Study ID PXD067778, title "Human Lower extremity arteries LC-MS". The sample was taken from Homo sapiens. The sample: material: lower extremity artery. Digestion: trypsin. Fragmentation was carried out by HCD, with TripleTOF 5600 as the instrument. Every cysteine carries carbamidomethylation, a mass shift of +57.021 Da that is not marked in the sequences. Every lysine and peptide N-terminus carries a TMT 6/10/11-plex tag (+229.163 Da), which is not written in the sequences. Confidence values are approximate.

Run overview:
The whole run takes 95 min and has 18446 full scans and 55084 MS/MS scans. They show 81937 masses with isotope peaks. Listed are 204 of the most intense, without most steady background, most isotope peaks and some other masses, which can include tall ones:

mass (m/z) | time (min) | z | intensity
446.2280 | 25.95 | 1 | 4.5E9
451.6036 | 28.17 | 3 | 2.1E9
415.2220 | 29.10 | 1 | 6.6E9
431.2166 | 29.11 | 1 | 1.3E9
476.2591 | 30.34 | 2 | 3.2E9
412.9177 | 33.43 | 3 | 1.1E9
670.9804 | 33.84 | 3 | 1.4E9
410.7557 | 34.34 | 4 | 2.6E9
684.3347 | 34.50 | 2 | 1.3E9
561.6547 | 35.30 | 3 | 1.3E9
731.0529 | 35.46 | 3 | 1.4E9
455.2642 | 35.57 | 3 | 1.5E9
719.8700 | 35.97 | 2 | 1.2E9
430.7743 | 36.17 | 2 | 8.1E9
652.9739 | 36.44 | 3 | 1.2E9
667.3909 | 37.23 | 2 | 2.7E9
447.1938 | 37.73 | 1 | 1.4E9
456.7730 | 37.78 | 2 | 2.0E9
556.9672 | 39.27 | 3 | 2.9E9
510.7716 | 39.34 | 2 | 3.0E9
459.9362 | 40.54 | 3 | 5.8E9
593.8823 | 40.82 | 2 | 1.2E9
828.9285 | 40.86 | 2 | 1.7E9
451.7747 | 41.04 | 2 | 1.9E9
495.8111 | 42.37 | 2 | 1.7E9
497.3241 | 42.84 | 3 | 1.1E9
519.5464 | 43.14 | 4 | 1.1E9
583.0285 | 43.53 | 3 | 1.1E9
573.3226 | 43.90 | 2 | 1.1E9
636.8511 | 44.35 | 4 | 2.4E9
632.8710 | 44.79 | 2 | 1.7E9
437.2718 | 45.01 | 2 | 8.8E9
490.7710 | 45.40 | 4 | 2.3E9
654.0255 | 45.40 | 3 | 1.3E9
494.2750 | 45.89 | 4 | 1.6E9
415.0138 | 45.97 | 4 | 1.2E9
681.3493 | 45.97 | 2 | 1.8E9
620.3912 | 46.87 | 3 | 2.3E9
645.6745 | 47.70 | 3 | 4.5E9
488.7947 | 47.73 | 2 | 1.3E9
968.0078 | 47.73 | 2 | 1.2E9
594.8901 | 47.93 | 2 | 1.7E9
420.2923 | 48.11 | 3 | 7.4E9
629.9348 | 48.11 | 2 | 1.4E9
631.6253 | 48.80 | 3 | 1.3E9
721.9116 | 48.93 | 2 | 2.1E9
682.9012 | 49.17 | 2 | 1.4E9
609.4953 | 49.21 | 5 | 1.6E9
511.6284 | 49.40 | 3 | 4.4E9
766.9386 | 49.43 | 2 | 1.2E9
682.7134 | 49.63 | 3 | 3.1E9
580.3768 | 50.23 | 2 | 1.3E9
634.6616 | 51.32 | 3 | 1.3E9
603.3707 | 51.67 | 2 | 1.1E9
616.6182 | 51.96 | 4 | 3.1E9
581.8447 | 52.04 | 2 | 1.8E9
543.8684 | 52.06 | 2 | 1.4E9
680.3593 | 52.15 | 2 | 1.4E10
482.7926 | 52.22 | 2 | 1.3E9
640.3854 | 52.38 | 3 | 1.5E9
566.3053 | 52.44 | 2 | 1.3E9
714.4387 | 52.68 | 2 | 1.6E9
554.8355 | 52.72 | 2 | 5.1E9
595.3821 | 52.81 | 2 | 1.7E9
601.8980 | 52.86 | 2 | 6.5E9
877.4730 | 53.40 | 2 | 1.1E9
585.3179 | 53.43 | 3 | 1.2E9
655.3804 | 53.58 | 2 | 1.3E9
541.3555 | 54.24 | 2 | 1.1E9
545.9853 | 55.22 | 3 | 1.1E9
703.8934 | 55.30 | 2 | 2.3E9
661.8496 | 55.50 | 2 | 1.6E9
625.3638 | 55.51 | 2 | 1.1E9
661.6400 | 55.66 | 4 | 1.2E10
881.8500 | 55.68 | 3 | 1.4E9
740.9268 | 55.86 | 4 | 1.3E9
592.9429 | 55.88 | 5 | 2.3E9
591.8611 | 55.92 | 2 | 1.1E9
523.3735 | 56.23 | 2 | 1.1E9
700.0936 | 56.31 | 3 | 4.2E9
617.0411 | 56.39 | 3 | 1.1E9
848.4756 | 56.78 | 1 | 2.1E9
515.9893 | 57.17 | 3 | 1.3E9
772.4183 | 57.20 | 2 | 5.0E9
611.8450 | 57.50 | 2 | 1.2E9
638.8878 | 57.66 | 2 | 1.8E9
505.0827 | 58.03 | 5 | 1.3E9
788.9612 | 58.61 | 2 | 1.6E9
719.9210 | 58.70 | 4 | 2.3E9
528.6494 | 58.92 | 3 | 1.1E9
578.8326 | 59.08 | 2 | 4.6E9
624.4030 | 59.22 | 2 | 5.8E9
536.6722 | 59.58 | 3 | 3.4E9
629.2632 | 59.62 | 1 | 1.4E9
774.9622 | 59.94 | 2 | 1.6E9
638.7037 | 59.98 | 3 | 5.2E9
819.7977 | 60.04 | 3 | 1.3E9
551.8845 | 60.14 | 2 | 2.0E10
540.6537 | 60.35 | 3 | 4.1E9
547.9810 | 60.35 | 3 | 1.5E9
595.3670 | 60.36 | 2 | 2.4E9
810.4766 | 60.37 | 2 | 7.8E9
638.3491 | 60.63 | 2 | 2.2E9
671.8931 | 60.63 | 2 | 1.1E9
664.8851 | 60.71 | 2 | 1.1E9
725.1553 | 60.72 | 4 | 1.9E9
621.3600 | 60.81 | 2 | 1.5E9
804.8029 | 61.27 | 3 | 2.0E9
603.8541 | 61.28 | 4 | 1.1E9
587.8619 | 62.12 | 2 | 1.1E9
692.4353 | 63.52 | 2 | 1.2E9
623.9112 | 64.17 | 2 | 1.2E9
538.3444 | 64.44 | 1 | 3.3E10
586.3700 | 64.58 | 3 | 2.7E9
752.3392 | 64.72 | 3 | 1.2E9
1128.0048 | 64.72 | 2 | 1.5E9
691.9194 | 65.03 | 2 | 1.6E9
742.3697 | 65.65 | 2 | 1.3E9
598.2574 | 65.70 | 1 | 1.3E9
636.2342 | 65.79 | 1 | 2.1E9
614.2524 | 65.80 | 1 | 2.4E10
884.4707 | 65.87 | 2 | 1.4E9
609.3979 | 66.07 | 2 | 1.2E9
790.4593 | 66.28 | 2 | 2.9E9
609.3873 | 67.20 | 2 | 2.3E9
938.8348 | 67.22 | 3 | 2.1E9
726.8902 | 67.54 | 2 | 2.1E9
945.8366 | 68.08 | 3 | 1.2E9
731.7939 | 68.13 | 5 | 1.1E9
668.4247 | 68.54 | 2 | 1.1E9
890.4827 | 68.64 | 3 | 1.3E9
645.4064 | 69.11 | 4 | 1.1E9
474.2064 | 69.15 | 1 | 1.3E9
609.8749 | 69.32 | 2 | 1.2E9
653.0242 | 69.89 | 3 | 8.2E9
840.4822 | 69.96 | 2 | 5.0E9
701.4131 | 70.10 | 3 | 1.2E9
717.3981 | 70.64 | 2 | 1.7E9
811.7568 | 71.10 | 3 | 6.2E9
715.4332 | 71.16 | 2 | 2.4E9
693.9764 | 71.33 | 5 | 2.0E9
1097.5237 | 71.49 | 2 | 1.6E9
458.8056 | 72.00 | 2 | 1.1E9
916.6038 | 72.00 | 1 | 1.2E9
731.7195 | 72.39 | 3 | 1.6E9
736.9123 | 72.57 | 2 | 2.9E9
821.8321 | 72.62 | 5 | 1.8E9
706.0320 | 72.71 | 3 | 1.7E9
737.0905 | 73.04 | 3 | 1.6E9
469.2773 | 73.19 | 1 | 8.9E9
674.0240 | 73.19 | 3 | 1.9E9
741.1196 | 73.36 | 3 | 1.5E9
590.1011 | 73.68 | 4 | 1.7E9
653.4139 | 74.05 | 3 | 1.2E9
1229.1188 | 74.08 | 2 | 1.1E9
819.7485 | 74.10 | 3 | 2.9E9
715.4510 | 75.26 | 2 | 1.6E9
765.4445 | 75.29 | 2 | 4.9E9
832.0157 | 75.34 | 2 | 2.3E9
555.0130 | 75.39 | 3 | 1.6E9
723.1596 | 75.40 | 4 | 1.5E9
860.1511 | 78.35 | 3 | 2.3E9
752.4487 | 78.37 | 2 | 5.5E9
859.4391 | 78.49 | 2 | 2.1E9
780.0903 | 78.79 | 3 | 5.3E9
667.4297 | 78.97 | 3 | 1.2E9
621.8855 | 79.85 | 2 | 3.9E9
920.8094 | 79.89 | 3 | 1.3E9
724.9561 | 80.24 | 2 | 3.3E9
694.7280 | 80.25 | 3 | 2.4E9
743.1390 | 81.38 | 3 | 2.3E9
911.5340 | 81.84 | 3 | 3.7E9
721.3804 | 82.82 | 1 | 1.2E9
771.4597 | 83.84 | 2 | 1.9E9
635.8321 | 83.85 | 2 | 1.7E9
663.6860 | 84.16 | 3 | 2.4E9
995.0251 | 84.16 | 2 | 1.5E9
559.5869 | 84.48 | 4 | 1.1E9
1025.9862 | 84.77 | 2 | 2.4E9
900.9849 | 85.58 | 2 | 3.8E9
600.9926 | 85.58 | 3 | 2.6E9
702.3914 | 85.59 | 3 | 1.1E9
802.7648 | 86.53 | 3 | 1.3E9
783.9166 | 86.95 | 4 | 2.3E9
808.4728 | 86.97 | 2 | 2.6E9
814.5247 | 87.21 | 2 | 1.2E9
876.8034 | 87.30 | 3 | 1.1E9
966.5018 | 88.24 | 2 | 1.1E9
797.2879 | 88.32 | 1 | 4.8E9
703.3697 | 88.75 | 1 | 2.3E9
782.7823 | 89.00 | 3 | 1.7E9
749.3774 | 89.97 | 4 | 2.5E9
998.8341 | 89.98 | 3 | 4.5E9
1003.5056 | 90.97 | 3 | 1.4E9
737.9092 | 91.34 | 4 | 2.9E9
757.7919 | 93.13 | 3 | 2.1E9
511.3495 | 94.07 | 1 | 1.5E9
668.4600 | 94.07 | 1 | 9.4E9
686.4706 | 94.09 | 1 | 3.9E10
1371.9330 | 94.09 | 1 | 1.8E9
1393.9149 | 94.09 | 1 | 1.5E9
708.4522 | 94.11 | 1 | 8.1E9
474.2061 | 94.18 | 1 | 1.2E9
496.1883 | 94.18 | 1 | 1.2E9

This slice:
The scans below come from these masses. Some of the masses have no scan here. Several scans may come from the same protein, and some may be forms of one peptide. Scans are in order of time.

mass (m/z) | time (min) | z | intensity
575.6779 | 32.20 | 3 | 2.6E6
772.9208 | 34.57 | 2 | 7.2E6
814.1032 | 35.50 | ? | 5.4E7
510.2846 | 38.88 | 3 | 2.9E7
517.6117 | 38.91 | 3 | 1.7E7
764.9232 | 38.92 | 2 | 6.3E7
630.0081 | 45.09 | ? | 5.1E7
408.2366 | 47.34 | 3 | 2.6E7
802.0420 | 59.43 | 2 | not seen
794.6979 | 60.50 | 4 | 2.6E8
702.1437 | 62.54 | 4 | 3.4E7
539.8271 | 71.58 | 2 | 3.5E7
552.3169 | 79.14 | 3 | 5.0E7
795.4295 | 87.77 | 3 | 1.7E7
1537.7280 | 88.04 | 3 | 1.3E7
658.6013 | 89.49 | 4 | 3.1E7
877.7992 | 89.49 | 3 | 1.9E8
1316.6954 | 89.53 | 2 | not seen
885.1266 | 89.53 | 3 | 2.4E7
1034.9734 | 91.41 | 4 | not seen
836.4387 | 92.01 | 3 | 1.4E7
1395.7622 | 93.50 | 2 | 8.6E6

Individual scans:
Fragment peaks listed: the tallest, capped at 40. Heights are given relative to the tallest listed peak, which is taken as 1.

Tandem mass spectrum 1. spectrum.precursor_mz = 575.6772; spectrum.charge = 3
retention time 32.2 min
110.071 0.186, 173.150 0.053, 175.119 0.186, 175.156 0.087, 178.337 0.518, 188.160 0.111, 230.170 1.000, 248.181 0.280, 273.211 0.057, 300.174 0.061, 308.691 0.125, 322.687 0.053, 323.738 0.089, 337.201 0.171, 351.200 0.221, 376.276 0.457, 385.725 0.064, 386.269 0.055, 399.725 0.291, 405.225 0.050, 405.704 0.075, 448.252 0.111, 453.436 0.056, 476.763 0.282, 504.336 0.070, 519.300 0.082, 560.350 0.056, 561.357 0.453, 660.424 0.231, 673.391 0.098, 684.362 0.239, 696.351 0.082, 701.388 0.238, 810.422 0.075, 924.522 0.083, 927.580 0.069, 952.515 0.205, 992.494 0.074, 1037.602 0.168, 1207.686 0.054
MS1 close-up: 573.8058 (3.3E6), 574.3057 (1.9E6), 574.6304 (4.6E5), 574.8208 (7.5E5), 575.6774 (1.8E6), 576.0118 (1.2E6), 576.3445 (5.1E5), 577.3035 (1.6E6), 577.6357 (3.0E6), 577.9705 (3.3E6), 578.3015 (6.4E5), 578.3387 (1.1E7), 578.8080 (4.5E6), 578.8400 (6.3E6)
Annotated peaks: y1 at 376.276, y2 at 504.336, y3 at 561.357, y4 at 660.424, y7 at 927.580, b1 at 386.269, b4^2+ at 322.687, b5 at 701.388, b5^2+ at 351.200, b6^2+ at 399.725, b7^2+ at 448.252, b8 at 952.515, b8^2+ at 476.763, b5-NH3 at 684.362, a5 at 673.391, a8 at 924.522, tag ion at 230.170
Plausible peptides:
1. RGNSGPPGIVGQK, almost certain
From: Collagen alpha-3(VI) chain (COL6A3, P12111)

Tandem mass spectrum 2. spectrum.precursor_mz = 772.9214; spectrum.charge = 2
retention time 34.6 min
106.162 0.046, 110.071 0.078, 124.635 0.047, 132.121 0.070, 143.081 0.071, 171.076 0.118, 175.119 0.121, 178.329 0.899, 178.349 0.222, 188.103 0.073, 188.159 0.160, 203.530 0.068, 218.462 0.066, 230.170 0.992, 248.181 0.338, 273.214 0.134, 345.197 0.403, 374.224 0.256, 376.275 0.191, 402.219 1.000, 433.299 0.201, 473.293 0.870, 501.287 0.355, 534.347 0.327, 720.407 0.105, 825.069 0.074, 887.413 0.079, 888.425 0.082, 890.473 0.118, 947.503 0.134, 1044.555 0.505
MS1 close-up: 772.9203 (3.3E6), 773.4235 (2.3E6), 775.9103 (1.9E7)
Annotated peaks: y1 at 376.275, y2 at 433.299, y3 at 534.347, y5 at 720.407, y7 at 890.473, y8 at 947.503, y9 at 1044.555, b1 at 345.197, b2 at 402.219, b3 at 501.287, a2 at 374.224, a3 at 473.293, int GP[+15.9949]-CO at 143.081, int GP[+15.9949] at 171.076, tag ion at 230.170
Plausible peptides:
1. DGVPGGP[+15.9949]GETGK, more likely than not
From: Collagen alpha-3(VI) chain (COL6A3, P12111), if the peptide is right

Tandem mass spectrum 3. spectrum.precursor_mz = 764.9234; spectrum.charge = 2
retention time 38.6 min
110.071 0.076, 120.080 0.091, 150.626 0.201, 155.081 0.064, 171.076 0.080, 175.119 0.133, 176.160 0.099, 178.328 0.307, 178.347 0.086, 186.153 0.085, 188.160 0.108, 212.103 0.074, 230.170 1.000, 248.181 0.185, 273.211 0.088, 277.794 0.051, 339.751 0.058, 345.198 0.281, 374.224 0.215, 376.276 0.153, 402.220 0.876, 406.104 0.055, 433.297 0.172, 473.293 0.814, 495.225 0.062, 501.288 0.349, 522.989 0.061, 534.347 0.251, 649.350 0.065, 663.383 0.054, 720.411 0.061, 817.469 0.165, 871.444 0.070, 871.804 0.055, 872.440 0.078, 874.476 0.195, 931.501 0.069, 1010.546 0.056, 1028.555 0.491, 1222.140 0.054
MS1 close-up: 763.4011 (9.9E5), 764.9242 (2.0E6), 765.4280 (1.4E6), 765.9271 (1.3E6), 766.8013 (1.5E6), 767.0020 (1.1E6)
Annotated peaks: y1 at 376.276, y2 at 433.297, y3 at 534.347, y4 at 663.383, y5 at 720.411, y6 at 817.469, y7 at 874.476, y8 at 931.501, y9 at 1028.555, b1 at 345.198, b2 at 402.220, b3 at 501.288, y9-H2O at 1010.546, a2 at 374.224, a3 at 473.293, int PG at 155.081, int PGG at 212.103, tag ion at 230.170
Plausible peptides:
1. DGVPGGPGETGK, almost certain
From: Collagen alpha-3(VI) chain (COL6A3, P12111)

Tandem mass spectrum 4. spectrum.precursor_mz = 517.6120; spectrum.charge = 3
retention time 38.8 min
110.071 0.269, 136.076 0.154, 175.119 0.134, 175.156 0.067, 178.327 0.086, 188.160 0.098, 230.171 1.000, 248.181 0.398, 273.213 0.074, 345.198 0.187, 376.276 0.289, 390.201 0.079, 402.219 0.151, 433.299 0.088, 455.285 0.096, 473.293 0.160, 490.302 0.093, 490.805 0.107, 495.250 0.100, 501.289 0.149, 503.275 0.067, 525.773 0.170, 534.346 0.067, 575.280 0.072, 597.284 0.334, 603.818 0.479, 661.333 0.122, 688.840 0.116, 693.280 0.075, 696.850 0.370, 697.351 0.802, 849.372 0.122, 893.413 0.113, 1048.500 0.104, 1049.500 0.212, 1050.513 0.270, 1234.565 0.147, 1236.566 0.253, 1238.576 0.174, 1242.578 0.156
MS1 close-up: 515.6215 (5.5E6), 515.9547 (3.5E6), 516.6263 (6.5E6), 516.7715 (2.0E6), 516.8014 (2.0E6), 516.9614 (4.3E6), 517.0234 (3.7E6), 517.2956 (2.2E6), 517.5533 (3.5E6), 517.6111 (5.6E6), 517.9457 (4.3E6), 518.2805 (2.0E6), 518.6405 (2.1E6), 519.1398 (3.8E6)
Against scan 3, the neutral mass is about 21.98 Da heavier. Shared peaks include scan 3's b1, b2, b3, y1, y2 and y3.
Annotated peaks: y1 at 376.276, y2 at 433.299, y3 at 534.346, y9^2+ at 525.773, y11^2+ at 603.818, b1 at 345.198, b2 at 402.219, b3 at 501.289, a3 at 473.293, tag ion at 230.171
Plausible peptides:
1. DGVPGGPGETGK with a sodium ion in place of a proton (+21.982 Da); the site is not settled, highly likely
From: Collagen alpha-3(VI) chain (COL6A3, P12111)

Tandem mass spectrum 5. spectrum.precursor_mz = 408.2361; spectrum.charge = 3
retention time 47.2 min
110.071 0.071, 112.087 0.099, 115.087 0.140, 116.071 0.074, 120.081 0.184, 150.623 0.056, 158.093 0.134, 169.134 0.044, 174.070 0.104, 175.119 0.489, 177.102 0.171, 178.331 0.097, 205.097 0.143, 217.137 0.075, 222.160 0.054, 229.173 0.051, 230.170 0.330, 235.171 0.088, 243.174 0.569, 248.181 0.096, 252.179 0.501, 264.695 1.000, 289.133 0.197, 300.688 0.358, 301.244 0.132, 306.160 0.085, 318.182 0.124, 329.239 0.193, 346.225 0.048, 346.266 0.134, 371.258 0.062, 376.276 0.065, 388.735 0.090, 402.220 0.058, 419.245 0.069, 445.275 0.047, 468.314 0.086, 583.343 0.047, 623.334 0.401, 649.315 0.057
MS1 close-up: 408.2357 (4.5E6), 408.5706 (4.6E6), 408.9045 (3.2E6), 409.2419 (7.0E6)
Annotated peaks: y1 at 175.119, y2 at 306.160, y3 at 419.245, y5 at 623.334, b1 at 329.239, b2^2+ at 243.174, b3^2+ at 300.688, y1-NH3 at 158.093, y2-NH3 at 289.133, y3-NH3 at 402.220, b2-NH3 at 468.314, b3-NH3 at 583.343, a1 at 301.244, int GF-CO at 177.102, int GF at 205.097, int GFL at 318.182, R-NH3 immonium at 112.087, F immonium at 120.081, tag ion at 230.170
Plausible peptides:
1. VRN[+0.9840]GFLMR, almost certain
From: Collagen alpha-3(VI) chain (COL6A3, P12111)

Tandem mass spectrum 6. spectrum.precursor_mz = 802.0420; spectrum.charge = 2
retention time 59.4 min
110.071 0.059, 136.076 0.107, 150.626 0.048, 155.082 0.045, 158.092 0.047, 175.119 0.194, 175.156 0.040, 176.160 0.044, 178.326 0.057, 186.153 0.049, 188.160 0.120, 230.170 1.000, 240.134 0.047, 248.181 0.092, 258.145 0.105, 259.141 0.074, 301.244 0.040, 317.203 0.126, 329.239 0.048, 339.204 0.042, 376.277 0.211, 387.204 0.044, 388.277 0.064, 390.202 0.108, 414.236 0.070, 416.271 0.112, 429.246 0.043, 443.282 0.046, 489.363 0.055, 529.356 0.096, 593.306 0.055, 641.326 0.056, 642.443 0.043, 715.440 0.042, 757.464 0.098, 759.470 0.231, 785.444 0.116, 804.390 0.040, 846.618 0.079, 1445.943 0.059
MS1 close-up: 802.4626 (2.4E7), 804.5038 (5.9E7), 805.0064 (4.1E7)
Annotated peaks: y1 at 376.277, y2 at 489.363, y3 at 846.618, b1 at 317.203, b2 at 416.271, b3 at 529.356, b4 at 642.443, b5 at 757.464, a2 at 388.277, tag ion at 230.170
Plausible peptides:
1. SVLLDKIK, almost certain
From: Collagen alpha-3(VI) chain (COL6A3, P12111)

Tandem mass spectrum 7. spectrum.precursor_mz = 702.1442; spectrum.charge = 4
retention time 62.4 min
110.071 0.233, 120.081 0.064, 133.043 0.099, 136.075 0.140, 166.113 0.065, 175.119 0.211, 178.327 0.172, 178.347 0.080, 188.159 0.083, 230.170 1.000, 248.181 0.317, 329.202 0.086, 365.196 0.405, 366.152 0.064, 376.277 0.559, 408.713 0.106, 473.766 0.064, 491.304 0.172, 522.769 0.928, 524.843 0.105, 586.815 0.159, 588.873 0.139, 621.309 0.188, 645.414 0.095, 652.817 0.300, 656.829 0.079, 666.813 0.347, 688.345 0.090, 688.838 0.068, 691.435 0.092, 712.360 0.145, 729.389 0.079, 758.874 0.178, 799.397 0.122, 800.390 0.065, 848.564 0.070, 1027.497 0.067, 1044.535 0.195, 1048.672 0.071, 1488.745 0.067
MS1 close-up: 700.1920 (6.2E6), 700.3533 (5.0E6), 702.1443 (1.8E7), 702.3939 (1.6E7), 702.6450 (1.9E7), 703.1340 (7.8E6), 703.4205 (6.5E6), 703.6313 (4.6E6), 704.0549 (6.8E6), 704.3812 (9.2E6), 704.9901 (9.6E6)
Annotated peaks: y1 at 376.277, y2 at 491.304, y3 at 848.564, y5 at 1048.672, y5^2+ at 524.843, y6^2+ at 588.873, y7^2+ at 645.414, b5 at 729.389, b5^2+ at 365.196, b6^2+ at 408.713, b8 at 1044.535, b8^2+ at 522.769, b10^2+ at 666.813, b12^2+ at 758.874, b5-NH3 at 712.360, b6-NH3 at 799.397, b8-NH3 at 1027.497, C(cam) immonium at 133.043, tag ion at 230.170
Plausible peptides:
1. GNRGDSIDQCALIQSIKDK, almost certain
From: Collagen alpha-3(VI) chain (COL6A3, P12111)

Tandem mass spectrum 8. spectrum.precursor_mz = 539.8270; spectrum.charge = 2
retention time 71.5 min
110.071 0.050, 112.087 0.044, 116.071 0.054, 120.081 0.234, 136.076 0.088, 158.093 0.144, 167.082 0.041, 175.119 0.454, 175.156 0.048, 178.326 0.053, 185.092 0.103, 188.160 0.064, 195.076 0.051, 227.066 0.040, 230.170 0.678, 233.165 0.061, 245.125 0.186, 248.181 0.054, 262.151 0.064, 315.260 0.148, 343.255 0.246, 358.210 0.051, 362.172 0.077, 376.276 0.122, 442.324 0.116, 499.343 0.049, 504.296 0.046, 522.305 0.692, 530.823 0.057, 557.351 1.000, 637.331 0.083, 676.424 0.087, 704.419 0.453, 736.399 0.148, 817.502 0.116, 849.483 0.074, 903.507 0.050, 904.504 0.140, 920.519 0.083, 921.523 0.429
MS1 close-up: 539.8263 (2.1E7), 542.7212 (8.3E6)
Annotated peaks: y1 at 175.119, y2 at 262.151, y4 at 522.305, y5 at 637.331, y6 at 736.399, b1 at 343.255, b2 at 442.324, b3 at 557.351, b4 at 704.419, b5 at 817.502, y1-NH3 at 158.093, y2-NH3 at 245.125, y3-NH3 at 358.210, y4-H2O at 504.296, a1 at 315.260, a4 at 676.424, precursor-H2O^2+ at 530.823, int VDF at 362.172, R-NH3 immonium at 112.087, F immonium at 120.081, tag ion at 230.170
Plausible peptides:
1. LVDFLSR, almost certain
From: Collagen alpha-3(VI) chain (COL6A3, P12111)

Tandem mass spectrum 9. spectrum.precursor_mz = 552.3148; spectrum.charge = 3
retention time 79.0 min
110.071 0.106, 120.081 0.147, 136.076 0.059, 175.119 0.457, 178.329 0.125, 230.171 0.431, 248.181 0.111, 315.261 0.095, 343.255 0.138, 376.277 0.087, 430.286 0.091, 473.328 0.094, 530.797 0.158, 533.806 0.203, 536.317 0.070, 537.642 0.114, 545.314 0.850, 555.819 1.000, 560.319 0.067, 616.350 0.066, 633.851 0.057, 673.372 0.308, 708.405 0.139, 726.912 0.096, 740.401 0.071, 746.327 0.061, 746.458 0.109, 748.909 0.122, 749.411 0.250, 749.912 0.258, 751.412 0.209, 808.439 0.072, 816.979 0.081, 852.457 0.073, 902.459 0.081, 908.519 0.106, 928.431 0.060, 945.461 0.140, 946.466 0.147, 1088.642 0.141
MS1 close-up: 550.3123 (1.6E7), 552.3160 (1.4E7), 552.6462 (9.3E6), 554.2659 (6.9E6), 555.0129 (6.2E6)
Annotated peaks: nothing assigned
Plausible peptides: unassigned

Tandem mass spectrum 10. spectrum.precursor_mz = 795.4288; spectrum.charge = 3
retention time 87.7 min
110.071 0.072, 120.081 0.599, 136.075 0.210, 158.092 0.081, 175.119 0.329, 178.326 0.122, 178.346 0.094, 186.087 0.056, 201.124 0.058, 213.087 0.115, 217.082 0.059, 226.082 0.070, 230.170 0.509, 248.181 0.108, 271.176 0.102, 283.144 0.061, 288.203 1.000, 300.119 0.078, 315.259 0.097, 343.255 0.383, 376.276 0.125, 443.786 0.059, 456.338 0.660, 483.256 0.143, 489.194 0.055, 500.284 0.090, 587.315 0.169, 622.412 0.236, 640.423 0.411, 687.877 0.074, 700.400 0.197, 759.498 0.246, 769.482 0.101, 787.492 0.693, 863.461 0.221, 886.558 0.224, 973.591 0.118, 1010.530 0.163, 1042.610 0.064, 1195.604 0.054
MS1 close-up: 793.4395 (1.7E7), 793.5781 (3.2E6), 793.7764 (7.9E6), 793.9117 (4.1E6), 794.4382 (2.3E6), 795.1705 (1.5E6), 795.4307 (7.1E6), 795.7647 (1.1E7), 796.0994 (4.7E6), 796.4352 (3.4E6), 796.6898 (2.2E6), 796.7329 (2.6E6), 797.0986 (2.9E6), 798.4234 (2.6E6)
Annotated peaks: y1 at 175.119, y2 at 288.203, y4 at 500.284, y5 at 587.315, y6 at 700.400, y7 at 863.461, y8 at 1010.530, y10 at 1195.604, b1 at 343.255, b2 at 456.338, b4 at 640.423, b5 at 787.492, b6 at 886.558, b7 at 973.591, y1-NH3 at 158.092, y2-NH3 at 271.176, y4-NH3 at 483.256, b4-H2O at 622.412, b5-H2O at 769.482, b8-H2O at 1042.610, a1 at 315.259, a5 at 759.498, int NA at 186.087, int LS at 201.124, int PD at 213.087, int SE at 217.082, int SPD at 300.119, F immonium at 120.081, Y immonium at 136.075, tag ion at 230.170
Plausible peptides:
1. LLPSFVSSENAFYLSPDIR, almost certain
From: Collagen alpha-3(VI) chain (COL6A3, P12111)

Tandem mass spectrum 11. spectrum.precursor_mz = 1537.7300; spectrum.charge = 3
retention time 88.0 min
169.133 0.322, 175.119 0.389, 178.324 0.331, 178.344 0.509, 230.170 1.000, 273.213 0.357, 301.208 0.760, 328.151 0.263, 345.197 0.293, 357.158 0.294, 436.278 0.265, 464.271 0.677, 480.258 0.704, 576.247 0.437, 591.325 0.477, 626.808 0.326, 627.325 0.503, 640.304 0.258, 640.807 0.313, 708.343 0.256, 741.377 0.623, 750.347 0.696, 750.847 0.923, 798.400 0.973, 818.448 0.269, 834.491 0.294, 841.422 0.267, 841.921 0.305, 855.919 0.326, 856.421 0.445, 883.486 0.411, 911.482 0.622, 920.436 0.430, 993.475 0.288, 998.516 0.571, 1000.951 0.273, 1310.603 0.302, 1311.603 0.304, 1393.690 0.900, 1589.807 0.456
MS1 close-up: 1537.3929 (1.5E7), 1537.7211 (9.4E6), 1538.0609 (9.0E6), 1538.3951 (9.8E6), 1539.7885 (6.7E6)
Annotated peaks: y1 at 175.119, y4 at 480.258, y9 at 993.475, y12 at 1310.603, b1 at 345.197, b6^2+ at 640.304, b8^2+ at 750.347, a3 at 834.491, tag ion at 230.170, b6^2+ isotope at 640.807, b8^2+ isotope at 750.847, y12 isotope at 1311.603
Plausible peptides:
1. DKCPCCYGPLECPVFPTELAFALDTSEGVNQDTFGR as its M+2 isotope, about even
From: Collagen alpha-3(VI) chain (COL6A3, P12111), if the peptide is right

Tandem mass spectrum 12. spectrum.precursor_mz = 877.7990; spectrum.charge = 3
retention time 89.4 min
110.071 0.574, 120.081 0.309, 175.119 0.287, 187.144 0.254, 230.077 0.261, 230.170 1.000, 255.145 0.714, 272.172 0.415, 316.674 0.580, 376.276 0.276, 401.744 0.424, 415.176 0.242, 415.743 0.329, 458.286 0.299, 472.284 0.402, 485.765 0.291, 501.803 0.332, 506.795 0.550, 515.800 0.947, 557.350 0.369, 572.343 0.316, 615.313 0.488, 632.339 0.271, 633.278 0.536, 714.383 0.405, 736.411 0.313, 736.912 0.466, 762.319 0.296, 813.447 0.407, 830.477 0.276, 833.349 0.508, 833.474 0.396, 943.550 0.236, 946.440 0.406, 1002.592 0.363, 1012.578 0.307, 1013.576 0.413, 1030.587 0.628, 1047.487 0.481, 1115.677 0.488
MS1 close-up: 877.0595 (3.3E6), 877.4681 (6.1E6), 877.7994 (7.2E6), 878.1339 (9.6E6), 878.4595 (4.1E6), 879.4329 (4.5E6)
Annotated peaks: y1 at 175.119, y2 at 272.172, y5 at 633.278, y6 at 762.319, y7 at 833.349, y8 at 946.440, y9 at 1047.487, b3 at 632.339, b3^2+ at 316.674, b5 at 830.477, b5^2+ at 415.743, b6 at 943.550, b6^2+ at 472.284, b7 at 1030.587, b7^2+ at 515.800, b8^2+ at 572.343, b11^2+ at 736.411, y2-NH3 at 255.145, y3-NH3 at 415.176, b3-NH3 at 615.313, b4-NH3 at 714.383, b5-NH3 at 813.447, b7-H2O at 1012.578, b7-NH3 at 1013.576, b7-H2O^2+ at 506.795, a7 at 1002.592, int ND at 230.077, tag ion at 230.170, b11^2+ isotope at 736.912
Plausible peptides:
1. MRDVVLSIVNDLTIAESNCPR, almost certain
From: Collagen alpha-3(VI) chain (COL6A3, P12111)

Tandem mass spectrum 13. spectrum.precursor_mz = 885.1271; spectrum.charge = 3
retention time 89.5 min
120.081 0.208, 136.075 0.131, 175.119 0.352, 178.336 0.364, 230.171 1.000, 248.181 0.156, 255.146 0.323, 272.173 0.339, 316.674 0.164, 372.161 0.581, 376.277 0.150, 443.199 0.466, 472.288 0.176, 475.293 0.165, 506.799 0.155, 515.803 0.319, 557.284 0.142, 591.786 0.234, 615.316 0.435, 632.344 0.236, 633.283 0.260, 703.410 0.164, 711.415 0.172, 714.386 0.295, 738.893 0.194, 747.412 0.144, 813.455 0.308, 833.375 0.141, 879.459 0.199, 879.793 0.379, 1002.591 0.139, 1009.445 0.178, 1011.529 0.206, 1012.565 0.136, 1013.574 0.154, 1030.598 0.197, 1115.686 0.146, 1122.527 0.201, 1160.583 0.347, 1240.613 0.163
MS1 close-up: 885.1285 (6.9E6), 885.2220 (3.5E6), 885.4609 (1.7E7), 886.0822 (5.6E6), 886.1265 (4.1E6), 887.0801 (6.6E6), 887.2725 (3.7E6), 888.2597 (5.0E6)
Annotated peaks: y1 at 175.119, y2 at 272.173, y5 at 633.283, y10 at 1160.583, y18^2+ at 1011.529, b3 at 632.344, b3^2+ at 316.674, b6^2+ at 472.288, b7 at 1030.598, b7^2+ at 515.803, b11^2+ at 747.412, y2-NH3 at 255.146, b3-NH3 at 615.316, b4-NH3 at 714.386, b5-NH3 at 813.455, b7-NH3 at 1013.574, b7-H2O^2+ at 506.799, b11-NH3^2+ at 738.893, precursor-NH3^3+ at 879.459, tag ion at 230.171, precursor-NH3^3+ isotope at 879.793
Plausible peptides:
1. MRDVVLSIVNDLTIAESNCPR, carrying a sodium ion in place of a proton (+21.982 Da) at an undetermined site, about even
From: Collagen alpha-3(VI) chain (COL6A3, P12111), if the peptide is right

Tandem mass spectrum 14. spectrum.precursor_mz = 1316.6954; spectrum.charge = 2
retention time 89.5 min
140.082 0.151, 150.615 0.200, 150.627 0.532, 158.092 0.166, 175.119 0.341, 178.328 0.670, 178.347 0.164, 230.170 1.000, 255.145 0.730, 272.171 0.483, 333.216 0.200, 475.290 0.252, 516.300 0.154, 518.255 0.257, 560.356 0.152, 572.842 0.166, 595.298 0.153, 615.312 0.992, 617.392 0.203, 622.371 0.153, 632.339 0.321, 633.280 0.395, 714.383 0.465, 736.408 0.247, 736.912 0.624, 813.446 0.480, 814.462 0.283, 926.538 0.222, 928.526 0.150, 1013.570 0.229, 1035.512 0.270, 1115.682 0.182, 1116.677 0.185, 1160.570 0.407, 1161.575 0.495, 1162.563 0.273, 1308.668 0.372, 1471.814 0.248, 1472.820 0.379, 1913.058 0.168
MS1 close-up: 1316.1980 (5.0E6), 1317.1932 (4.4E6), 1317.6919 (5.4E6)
Annotated peaks: y1 at 175.119, y2 at 272.171, y5 at 633.280, y10 at 1160.570, b3 at 632.339, b11 at 1471.814, b11^2+ at 736.408, y1-NH3 at 158.092, y2-NH3 at 255.145, b3-NH3 at 615.312, b4-NH3 at 714.383, b5-NH3 at 813.446, b6-NH3 at 926.538, b7-NH3 at 1013.570, a1 at 333.216, tag ion at 230.170, b11^2+ isotope at 736.912, y10 isotope at 1161.575, b11 isotope at 1472.820
Plausible peptides:
1. MRDVVLSIVNDLTIAESNCPR as its M+1 isotope, highly likely
From: Collagen alpha-3(VI) chain (COL6A3, P12111)

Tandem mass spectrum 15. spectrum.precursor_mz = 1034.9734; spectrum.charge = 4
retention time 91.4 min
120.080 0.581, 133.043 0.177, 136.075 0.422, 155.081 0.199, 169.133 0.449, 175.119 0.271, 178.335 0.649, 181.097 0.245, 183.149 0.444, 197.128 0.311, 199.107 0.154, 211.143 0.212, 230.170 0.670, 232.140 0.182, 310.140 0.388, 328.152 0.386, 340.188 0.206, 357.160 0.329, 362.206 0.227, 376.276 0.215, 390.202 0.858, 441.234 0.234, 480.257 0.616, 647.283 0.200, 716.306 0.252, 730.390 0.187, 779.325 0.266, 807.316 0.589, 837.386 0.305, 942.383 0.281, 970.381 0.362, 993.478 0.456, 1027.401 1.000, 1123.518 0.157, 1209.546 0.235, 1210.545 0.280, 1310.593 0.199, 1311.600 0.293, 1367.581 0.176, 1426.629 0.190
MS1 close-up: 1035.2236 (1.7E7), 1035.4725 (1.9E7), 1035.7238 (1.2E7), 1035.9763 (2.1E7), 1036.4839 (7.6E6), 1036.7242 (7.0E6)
Annotated peaks: y1 at 175.119, y2 at 232.140, y4 at 480.257, y7 at 837.386, y9 at 993.478, y11 at 1209.546, y12 at 1310.593, b1 at 390.202, b3 at 647.283, b4 at 807.316, b5 at 970.381, b6 at 1027.401, a1 at 362.206, a4 at 779.325, a5 at 942.383, int GP at 155.081, int PV-CO at 169.133, int PT-H2O at 181.097, int PL-CO at 183.149, int PV at 197.128, int PT at 199.107, int PL at 211.143, int PTE-H2O at 310.140, int PTE at 328.152, int PLE at 340.188, int CPV at 357.160, int PTEL at 441.234, F immonium at 120.080, C(cam) immonium at 133.043, Y immonium at 136.075, tag ion at 230.170, y11 isotope at 1210.545, y12 isotope at 1311.600
Plausible peptides:
1. CPCCYGPLECPVFPTELAFALDTSEGVNQDTFGR, highly likely
From: Collagen alpha-3(VI) chain (COL6A3, P12111)

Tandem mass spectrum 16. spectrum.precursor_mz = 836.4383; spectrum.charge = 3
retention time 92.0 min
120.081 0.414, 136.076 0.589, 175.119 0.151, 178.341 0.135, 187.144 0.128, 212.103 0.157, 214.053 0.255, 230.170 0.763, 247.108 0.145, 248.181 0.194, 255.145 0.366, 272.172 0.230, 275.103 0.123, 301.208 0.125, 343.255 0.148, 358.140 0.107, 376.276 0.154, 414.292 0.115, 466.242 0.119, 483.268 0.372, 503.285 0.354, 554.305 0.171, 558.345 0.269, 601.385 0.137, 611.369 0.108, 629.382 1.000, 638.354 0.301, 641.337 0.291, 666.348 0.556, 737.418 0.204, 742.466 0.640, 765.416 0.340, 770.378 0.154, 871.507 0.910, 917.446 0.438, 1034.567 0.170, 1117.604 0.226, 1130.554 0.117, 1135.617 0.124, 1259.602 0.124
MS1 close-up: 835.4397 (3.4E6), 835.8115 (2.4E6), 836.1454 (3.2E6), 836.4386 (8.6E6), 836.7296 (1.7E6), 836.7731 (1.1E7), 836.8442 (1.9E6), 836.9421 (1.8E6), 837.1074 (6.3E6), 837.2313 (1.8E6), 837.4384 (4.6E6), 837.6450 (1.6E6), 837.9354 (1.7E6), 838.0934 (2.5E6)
Annotated peaks: y1 at 175.119, y2 at 272.172, y4 at 483.268, y5 at 554.305, y6 at 641.337, y7 at 770.378, y8 at 917.446, y10 at 1130.554, y11 at 1259.602, b1 at 301.208, b2 at 414.292, b4 at 558.345, b5 at 629.382, b6 at 742.466, b7 at 871.507, b8 at 1034.567, b9 at 1135.617, y2-NH3 at 255.145, y4-NH3 at 466.242, b5-H2O at 611.369, b9-H2O at 1117.604, a5 at 601.385, int PN at 212.103, F immonium at 120.081, Y immonium at 136.076, tag ion at 230.170
Plausible peptides:
1. ALGSAIEYTIENVFESAPNPR, almost certain
From: Collagen alpha-3(VI) chain (COL6A3, P12111)

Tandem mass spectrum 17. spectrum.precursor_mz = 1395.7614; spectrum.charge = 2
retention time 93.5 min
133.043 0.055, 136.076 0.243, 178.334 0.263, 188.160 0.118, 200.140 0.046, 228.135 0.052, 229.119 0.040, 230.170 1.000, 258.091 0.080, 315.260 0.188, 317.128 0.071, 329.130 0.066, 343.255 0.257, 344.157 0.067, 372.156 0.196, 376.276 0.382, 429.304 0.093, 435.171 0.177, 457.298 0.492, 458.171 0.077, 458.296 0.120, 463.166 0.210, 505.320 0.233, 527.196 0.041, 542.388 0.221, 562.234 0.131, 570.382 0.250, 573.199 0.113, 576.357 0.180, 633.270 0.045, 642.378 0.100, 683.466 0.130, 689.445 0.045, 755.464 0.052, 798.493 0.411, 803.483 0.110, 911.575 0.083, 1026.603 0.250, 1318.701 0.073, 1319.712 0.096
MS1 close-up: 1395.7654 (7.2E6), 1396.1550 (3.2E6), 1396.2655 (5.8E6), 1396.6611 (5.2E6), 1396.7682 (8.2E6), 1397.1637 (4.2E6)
Annotated peaks: y1 at 376.276, y2 at 505.320, y3 at 576.357, y4 at 689.445, y5 at 803.483, b1 at 343.255, b2 at 457.298, b3 at 570.382, b4 at 683.466, b5 at 798.493, b6 at 911.575, b7 at 1026.603, b9 at 1318.701, a1 at 315.260, a2 at 429.304, a3 at 542.388, int NL-CO at 200.140, int NL at 228.135, int LD at 229.119, Y immonium at 136.076, tag ion at 230.170, b9 isotope at 1319.712
Plausible peptides:
1. LNLLDLDYELAEQLDNIAEK, almost certain
From: Collagen alpha-3(VI) chain (COL6A3, P12111)

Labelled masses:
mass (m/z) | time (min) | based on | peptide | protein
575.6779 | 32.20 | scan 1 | RGNSGPPGIVGQK | COL6A3
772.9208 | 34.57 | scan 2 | DGVPGGP[+15.9949]GETGK (uncertain) | COL6A3, if the peptide is right
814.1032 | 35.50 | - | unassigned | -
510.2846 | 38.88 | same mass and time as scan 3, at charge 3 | DGVPGGPGETGK | COL6A3
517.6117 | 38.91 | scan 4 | DGVPGGPGETGK + a sodium ion in place of a proton (+21.982 Da) (site open) | COL6A3
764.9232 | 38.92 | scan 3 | DGVPGGPGETGK | COL6A3
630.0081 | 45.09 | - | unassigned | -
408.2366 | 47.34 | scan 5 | VRN[+0.9840]GFLMR | COL6A3
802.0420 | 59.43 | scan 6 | SVLLDKIK | COL6A3
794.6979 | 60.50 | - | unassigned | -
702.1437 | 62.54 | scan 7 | GNRGDSIDQCALIQSIKDK | COL6A3
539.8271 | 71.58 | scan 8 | LVDFLSR | COL6A3
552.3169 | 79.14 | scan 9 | unassigned | -
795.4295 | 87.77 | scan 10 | LLPSFVSSENAFYLSPDIR | COL6A3
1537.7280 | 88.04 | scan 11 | DKCPCCYGPLECPVFPTELAFALDTSEGVNQDTFGR as its M+2 isotope (uncertain) | COL6A3, if the peptide is right
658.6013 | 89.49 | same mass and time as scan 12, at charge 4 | MRDVVLSIVNDLTIAESNCPR | COL6A3
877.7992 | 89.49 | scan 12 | MRDVVLSIVNDLTIAESNCPR | COL6A3
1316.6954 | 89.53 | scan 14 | MRDVVLSIVNDLTIAESNCPR as its M+1 isotope | COL6A3
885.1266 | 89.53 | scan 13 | MRDVVLSIVNDLTIAESNCPR and a sodium ion in place of a proton (+21.982 Da), position not fixed by the fragments (only a guess) | COL6A3, if the peptide is right
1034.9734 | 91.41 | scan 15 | CPCCYGPLECPVFPTELAFALDTSEGVNQDTFGR | COL6A3
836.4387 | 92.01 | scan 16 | ALGSAIEYTIENVFESAPNPR | COL6A3
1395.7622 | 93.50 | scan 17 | LNLLDLDYELAEQLDNIAEK | COL6A3

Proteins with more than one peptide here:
- Scans 1, 3, 4, 5, 6, 7, 8, 10, 12, 14, 15, 16 and 17: 11 peptides of Collagen alpha-3(VI) chain (COL6A3, P12111). These scans cover residues 2008-2027, 2185-2196, 2343-2355, 2368-2441, 2467-2474, 2502-2509, 2698-2704, 2714-2734 and 2815-2833 of its 3177 residues. Scans 2, 11 and 13 may belong here too.